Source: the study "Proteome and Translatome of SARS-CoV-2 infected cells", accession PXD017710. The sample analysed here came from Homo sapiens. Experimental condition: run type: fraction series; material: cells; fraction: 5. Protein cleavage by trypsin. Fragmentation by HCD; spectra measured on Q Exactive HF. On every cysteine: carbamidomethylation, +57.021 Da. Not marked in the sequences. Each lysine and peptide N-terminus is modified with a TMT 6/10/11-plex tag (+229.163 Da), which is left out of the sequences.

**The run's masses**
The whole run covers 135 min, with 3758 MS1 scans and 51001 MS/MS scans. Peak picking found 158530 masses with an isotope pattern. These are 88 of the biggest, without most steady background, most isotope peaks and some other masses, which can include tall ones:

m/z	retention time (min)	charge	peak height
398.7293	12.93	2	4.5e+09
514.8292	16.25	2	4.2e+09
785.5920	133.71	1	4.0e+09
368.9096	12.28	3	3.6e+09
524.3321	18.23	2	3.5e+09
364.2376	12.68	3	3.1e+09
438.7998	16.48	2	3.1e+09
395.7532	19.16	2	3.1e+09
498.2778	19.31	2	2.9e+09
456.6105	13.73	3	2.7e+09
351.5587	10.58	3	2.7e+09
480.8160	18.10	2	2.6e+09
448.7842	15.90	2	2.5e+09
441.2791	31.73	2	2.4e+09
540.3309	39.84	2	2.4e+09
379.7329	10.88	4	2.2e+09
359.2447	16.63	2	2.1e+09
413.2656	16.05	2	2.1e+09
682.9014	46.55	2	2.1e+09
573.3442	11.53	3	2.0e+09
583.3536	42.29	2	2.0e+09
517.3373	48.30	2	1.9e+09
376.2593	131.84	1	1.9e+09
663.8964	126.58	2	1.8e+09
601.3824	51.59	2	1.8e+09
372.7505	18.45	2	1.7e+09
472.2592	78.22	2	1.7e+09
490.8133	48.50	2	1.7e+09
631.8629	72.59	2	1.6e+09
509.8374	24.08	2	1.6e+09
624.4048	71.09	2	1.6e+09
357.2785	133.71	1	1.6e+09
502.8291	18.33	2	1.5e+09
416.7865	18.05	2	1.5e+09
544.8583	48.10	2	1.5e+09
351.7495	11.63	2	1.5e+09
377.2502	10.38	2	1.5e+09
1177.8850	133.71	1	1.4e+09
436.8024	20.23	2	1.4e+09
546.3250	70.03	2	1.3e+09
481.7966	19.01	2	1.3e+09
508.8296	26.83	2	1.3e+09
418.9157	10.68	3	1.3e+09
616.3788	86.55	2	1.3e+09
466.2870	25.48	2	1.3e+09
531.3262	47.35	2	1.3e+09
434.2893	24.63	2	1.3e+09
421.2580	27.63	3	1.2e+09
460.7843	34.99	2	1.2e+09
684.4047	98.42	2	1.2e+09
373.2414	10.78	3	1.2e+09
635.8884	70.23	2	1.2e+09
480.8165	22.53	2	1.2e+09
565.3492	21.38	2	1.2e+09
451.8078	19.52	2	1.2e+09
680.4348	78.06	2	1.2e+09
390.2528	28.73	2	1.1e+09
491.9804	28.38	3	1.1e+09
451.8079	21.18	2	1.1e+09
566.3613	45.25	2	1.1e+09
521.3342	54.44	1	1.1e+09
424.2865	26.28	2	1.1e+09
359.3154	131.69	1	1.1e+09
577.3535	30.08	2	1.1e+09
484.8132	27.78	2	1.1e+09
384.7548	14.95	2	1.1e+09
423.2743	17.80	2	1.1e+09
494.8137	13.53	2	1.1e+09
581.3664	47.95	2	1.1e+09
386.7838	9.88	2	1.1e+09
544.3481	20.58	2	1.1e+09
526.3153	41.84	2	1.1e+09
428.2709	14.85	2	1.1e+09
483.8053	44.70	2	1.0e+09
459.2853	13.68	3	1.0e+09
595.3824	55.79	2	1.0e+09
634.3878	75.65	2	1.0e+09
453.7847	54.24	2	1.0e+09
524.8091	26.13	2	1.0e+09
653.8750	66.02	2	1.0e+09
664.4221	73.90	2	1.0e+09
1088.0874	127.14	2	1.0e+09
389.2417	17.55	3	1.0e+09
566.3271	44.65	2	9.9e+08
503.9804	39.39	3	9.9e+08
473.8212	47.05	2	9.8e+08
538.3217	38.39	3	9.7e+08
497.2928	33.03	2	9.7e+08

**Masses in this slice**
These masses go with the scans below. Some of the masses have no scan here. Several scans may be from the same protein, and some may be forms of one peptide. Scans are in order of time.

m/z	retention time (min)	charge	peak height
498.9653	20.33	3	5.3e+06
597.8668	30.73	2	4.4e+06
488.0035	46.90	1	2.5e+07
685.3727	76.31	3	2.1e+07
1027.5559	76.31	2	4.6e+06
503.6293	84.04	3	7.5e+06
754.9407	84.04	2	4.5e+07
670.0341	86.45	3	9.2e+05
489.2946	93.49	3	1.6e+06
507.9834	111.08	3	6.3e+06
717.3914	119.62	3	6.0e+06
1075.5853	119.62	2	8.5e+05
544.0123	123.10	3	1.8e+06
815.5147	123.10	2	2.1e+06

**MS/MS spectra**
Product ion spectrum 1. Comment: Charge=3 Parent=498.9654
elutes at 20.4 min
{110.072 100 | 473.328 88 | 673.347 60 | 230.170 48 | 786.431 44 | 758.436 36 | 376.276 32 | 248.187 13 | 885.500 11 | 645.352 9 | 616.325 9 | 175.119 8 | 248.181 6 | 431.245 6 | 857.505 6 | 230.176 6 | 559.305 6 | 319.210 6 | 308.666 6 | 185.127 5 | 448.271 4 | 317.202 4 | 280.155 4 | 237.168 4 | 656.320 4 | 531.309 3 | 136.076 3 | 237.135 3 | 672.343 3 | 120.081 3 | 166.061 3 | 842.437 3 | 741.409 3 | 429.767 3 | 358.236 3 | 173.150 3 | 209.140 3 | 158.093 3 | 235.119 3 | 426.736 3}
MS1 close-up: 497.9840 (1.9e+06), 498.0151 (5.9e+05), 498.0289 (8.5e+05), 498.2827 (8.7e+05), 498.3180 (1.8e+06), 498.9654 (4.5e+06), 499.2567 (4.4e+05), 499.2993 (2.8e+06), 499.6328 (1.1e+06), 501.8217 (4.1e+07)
ID: SNQGGLVHPK
Chance of being right: 99%
Other candidates: -
From: Eukaryotic translation initiation factor 6 (EIF6, P56537)
Assignments: 110.07 (immonium H); 209.14 (VH-CO internal); 230.17 (cleaved tag); 235.12 (HP internal); 237.14 (VH internal); 237.17 (y2²⁺); 317.20 (b1); 376.28 (y1); 431.25 (b2); 473.33 (y2); 531.31 (a3); 559.31 (b3); 616.33 (b4); 645.35 (a5); 656.32 (b5-NH3); 673.35 (b5); 758.44 (a6); 786.43 (b6); 857.51 (a7); 885.50 (b7)

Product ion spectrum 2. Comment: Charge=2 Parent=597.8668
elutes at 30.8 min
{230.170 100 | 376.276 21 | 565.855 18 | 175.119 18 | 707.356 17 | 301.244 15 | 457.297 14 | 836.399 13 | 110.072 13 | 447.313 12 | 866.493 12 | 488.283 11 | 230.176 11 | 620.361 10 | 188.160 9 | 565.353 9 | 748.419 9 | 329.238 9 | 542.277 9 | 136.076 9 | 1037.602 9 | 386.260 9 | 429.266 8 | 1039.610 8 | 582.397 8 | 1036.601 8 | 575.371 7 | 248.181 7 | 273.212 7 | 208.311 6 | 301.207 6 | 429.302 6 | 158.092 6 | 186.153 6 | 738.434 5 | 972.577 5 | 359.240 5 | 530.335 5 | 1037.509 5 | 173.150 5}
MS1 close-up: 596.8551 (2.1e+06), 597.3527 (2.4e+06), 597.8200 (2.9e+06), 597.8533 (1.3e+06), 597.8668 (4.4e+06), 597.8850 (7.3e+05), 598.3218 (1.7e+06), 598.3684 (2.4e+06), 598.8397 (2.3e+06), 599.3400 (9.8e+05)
ID: VGAYQAK
Chance of being right: 99%
Other candidates: -
From: Nucleolar protein 9 (NOP9, Q86U38)
Assignments: 136.08 (immonium Y); 230.17 (cleaved tag); 301.24 (a1); 329.24 (b1); 376.28 (y1); 386.26 (b2); 429.30 (a3); 447.31 (y2); 457.30 (b3); 575.37 (y3); 620.36 (b4); 738.43 (y4); 748.42 (b5); 866.49 (y6)

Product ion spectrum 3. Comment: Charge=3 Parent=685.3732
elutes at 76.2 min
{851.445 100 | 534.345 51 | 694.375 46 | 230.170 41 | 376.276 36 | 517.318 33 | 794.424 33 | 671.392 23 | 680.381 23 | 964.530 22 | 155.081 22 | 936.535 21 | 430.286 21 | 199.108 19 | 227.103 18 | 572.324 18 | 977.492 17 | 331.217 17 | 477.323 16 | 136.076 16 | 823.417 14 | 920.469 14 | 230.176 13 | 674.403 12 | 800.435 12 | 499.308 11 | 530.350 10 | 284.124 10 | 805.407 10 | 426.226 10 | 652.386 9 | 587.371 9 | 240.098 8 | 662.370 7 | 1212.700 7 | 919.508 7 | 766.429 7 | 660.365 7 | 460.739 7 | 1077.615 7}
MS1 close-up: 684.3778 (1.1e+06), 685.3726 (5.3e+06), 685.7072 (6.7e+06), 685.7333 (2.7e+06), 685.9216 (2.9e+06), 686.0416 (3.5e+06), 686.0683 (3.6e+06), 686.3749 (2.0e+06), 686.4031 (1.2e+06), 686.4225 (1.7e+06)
ID: TVSYNGILGPECGTK
Chance of being right: 99%
Other candidates: -
From: Protein-glutamine gamma-glutamyltransferase 2 (TGM2, P21980)
Assignments: 136.08 (immonium Y); 155.08 (GP internal); 199.11 (PE-CO internal); 227.10 (PE internal); 230.17 (cleaved tag); 284.12 (GPE internal); 331.22 (b1); 376.28 (y1); 430.29 (b2); 460.74 (y6²⁺); 477.32 (y2); 499.31 (b3-H2O); 517.32 (b3); 534.35 (y3); 652.39 (a4); 662.37 (b4-H2O); 680.38 (b4); 694.38 (y4); 766.43 (a5); 794.42 (b5); 805.41 (y5-H2O); 823.42 (y5); 851.45 (b6); 920.47 (y6); 936.54 (a7); 964.53 (b7); 977.49 (y7); 1077.62 (b8)

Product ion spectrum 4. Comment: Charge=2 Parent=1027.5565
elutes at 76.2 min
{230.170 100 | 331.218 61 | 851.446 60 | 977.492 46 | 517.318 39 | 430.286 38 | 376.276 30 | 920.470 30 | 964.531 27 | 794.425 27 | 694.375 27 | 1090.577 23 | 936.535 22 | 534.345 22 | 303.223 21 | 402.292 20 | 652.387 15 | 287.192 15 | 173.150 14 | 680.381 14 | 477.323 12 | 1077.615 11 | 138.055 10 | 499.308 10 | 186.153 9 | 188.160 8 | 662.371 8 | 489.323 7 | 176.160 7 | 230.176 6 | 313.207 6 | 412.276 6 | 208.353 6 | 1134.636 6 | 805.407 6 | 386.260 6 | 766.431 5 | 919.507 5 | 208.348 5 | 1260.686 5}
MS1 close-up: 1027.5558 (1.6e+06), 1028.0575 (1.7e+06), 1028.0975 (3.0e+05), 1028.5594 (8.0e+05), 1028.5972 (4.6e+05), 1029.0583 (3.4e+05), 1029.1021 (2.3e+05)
The same neutral mass as scan 3, in a different charge state and at about the same time. Shared peaks include scan 3's b7, b8, y1, y2, y3, y4, y6 and y7.
ID: TVSYNGILGPECGTK
Chance of being right: 99%
Other candidates: -
From: Protein-glutamine gamma-glutamyltransferase 2 (TGM2, P21980)
Assignments: 230.17 (cleaved tag); 303.22 (a1); 331.22 (b1); 376.28 (y1); 402.29 (a2); 412.28 (b2-H2O); 430.29 (b2); 477.32 (y2); 489.32 (a3); 499.31 (b3-H2O); 517.32 (b3); 534.35 (y3); 652.39 (a4); 662.37 (b4-H2O); 680.38 (b4); 694.38 (y4); 766.43 (a5); 794.43 (b5); 805.41 (y5-H2O); 851.45 (b6); 920.47 (y6); 936.54 (a7); 964.53 (b7); 977.49 (y7); 1077.62 (b8); 1090.58 (y8); 1134.64 (b9); 1260.69 (y10)

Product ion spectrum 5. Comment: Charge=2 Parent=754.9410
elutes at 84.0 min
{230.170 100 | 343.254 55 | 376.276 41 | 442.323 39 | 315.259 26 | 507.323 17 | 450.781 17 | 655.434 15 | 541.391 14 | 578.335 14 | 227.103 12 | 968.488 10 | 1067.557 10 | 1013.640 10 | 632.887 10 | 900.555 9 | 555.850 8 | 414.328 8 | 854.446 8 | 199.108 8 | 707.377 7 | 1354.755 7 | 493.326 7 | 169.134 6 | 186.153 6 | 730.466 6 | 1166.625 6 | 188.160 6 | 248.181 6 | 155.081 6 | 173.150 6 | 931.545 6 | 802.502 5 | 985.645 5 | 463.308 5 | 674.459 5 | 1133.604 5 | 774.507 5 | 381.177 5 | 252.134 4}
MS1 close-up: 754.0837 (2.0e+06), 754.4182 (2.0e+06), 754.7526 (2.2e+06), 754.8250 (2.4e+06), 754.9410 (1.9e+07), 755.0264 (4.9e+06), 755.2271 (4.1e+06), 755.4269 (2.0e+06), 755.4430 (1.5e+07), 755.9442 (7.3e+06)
ID: LVVNFESDK
Chance of being right: 99%
Other candidates: -
From: Protein-glutamine gamma-glutamyltransferase 2 (TGM2, P21980)
Assignments: 230.17 (cleaved tag); 315.26 (a1); 343.25 (b1); 376.28 (y1); 414.33 (a2); 442.32 (b2); 541.39 (b3); 578.34 (y3); 655.43 (b4); 707.38 (y4); 774.51 (a5); 802.50 (b5); 854.45 (y5); 931.55 (b6); 968.49 (y6); 1067.56 (y7); 1133.60 (b8); 1166.63 (y8)

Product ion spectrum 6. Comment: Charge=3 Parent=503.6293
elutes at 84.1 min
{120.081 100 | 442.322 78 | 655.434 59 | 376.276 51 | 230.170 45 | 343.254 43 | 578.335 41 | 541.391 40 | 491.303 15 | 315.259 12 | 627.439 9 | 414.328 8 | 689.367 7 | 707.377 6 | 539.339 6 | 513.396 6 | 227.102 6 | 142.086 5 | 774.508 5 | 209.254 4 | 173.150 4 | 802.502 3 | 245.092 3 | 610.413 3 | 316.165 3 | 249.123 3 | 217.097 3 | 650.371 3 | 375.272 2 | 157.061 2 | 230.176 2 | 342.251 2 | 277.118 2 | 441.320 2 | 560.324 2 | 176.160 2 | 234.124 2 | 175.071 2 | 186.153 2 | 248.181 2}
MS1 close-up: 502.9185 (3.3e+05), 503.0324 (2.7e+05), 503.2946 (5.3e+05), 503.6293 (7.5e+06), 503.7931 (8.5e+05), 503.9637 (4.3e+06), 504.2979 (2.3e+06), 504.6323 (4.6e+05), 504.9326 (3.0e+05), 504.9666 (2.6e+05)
The same neutral mass as scan 5, at another charge and at about the same time. Recurring here: that scan's b1, b2, b3, b4, b5, y1, y3 and y4.
ID: LVVNFESDK
Chance of being right: 99%
Other candidates: -
From: Protein-glutamine gamma-glutamyltransferase 2 (TGM2, P21980)
Assignments: 120.08 (immonium F); 230.17 (cleaved tag); 249.12 (FE-CO internal); 277.12 (FE internal); 315.26 (a1); 343.25 (b1); 376.28 (y1); 414.33 (a2); 442.32 (b2); 491.30 (y2); 513.40 (a3); 541.39 (b3); 560.32 (y3-H2O); 578.34 (y3); 627.44 (a4); 655.43 (b4); 689.37 (y4-H2O); 707.38 (y4); 774.51 (a5); 802.50 (b5)

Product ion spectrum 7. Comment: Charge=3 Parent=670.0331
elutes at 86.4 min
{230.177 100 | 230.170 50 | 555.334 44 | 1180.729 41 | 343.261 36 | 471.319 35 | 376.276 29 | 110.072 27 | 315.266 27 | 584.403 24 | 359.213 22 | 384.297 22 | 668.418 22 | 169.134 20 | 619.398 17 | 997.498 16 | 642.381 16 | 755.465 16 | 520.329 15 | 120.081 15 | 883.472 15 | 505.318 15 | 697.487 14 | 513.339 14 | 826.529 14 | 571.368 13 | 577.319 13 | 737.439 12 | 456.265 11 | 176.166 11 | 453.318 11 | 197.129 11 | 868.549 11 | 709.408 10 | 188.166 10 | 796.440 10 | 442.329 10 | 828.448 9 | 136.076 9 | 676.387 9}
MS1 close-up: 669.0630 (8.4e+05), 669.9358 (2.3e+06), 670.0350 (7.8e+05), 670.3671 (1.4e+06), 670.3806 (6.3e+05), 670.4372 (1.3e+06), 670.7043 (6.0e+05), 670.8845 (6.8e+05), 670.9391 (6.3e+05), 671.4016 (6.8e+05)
ID: EPVICTPVSSGFEK
Chance of being right: 99%
Other candidates: -
From: Gem-associated protein 5 (GEMIN5, Q8TEQ6)
Assignments: 120.08 (immonium F); 230.17 (cleaved tag); 359.21 (b1); 376.28 (y1); 456.27 (b2); 505.32 (y2); 555.33 (b3); 668.42 (b4); 709.41 (y4); 796.44 (y5); 828.45 (b5); 883.47 (y6)

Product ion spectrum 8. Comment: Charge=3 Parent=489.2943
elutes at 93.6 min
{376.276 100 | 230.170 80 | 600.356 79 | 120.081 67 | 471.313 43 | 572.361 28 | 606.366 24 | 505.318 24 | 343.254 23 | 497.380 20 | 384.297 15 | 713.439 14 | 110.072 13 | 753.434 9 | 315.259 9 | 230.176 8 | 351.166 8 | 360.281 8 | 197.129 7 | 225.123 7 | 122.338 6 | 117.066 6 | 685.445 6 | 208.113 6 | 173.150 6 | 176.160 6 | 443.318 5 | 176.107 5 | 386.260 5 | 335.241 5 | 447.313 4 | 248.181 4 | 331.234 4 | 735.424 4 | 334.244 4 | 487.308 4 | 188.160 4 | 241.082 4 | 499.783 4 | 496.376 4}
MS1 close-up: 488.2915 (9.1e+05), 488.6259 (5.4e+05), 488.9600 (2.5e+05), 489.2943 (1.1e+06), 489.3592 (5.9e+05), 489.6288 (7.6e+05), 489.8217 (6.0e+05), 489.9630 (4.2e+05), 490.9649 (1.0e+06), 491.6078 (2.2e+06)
ID: LQEIFTEK
Chance of being right: 99%
Other candidates: -
From: Syntaxin-18 (STX18, Q9P2W9)
Assignments: 120.08 (immonium F); 230.17 (cleaved tag); 315.26 (a1); 343.25 (b1); 376.28 (y1); 443.32 (a2); 471.31 (b2); 487.31 (y2-H2O); 505.32 (y2); 572.36 (a3); 600.36 (b3); 606.37 (y3); 685.45 (a4); 713.44 (b4); 735.42 (y4-H2O); 753.43 (y4)

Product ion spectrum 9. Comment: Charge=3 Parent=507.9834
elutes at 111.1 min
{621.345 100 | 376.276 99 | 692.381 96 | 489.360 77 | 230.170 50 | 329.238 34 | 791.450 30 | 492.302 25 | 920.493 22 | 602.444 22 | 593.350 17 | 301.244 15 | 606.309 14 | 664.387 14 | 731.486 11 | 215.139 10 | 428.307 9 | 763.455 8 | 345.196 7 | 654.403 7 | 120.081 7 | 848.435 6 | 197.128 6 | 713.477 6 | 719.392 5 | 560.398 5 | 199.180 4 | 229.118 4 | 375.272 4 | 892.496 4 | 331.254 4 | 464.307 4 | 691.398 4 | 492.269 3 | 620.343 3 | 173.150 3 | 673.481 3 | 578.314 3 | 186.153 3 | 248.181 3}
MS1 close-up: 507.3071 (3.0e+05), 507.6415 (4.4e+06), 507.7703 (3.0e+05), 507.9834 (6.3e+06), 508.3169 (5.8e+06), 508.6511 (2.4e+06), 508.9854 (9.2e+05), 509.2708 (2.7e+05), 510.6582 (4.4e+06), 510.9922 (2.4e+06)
ID: VYEAVELLK
Chance of being right: 99%
Other candidates: -
From: Gem-associated protein 5 (GEMIN5, Q8TEQ6)
Assignments: 229.12 (VE internal); 230.17 (cleaved tag); 301.24 (a1); 329.24 (b1); 376.28 (y1); 464.31 (a2); 489.36 (y2); 492.30 (b2); 593.35 (a3); 602.44 (y3); 621.35 (b3); 664.39 (a4); 692.38 (b4); 713.48 (y4-H2O); 731.49 (y4); 763.46 (a5); 791.45 (b5); 892.50 (a6); 920.49 (b6)

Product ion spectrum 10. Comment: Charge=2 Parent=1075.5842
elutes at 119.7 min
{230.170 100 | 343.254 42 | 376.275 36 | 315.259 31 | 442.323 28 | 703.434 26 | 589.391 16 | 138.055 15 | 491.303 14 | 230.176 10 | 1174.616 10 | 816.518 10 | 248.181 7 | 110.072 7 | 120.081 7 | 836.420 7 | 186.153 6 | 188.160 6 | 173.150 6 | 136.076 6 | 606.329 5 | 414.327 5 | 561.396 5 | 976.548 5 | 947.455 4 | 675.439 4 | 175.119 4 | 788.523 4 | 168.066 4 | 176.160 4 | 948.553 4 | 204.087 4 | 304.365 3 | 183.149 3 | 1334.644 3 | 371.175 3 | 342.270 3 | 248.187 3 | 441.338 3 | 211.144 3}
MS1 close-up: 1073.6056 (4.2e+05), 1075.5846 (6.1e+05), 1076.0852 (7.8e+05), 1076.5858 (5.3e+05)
ID: IVFNLCPLQTEDDK
Chance of being right: 99%
Other candidates: -
From: Gem-associated protein 5 (GEMIN5, Q8TEQ6)
Assignments: 120.08 (immonium F); 183.15 (PL-CO internal); 211.14 (PL internal); 230.17 (cleaved tag); 315.26 (a1); 343.25 (b1); 371.18 (LCP internal); 376.28 (y1); 414.33 (a2); 442.32 (b2); 491.30 (y2); 561.40 (a3); 589.39 (b3); 606.33 (y3); 675.44 (a4); 703.43 (b4); 788.52 (a5); 816.52 (b5); 836.42 (y5); 947.46 (y6-NH3); 948.55 (a6); 976.55 (b6); 1174.62 (y8); 1334.64 (y9)

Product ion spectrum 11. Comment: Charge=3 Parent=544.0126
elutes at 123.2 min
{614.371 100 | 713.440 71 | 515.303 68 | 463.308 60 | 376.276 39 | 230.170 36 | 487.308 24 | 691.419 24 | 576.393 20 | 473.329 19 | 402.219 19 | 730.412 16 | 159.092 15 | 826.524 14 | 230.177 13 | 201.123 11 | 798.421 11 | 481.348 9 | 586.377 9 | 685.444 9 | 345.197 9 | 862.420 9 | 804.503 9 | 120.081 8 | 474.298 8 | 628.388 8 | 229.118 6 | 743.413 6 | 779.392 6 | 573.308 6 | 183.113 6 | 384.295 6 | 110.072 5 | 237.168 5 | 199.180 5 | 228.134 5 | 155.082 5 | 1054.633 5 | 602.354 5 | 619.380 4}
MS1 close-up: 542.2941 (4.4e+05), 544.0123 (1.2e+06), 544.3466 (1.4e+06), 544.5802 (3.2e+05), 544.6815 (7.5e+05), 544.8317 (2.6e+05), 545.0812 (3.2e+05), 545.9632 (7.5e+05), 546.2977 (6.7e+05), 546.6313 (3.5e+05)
ID: DGIVVIIDISK
Chance of being right: 99%
Other candidates: -
From: Gem-associated protein 5 (GEMIN5, Q8TEQ6)
Assignments: 183.11 (IS-H2O internal); 201.12 (IS internal); 229.12 (ID internal); 230.17 (cleaved tag); 345.20 (b1); 376.28 (y1); 402.22 (b2); 463.31 (y2); 487.31 (a3); 515.30 (b3); 576.39 (y3); 586.38 (a4); 614.37 (b4); 685.44 (a5); 691.42 (y4); 713.44 (b5); 804.50 (y5); 826.52 (b6); 1054.63 (b8)

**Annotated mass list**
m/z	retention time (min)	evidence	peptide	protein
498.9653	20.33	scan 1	SNQGGLVHPK	EIF6
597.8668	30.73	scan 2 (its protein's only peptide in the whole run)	VGAYQAK	NOP9 (rests on one peptide)
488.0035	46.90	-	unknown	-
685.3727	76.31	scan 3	TVSYNGILGPECGTK	TGM2
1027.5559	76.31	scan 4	TVSYNGILGPECGTK	TGM2
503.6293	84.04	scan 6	LVVNFESDK	TGM2
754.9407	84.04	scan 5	LVVNFESDK	TGM2
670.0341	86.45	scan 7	EPVICTPVSSGFEK	GEMIN5
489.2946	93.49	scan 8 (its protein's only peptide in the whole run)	LQEIFTEK	STX18 (rests on one peptide)
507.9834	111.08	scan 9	VYEAVELLK	GEMIN5
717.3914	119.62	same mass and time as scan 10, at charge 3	IVFNLCPLQTEDDK	GEMIN5
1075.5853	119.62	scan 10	IVFNLCPLQTEDDK	GEMIN5
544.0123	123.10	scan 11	DGIVVIIDISK	GEMIN5
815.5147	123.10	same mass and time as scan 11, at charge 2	DGIVVIIDISK	GEMIN5

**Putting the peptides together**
- Scans 3, 4, 5 and 6: 2 peptides of Protein-glutamine gamma-glutamyltransferase 2 (TGM2, P21980). These scans cover residues 513-527 and 664-672 of its 687 residues.
- Scans 7, 9, 10 and 11: 4 peptides of Gem-associated protein 5 (GEMIN5, Q8TEQ6). These scans cover residues 173-183, 336-349, 802-815 and 991-999 of its 1508 residues.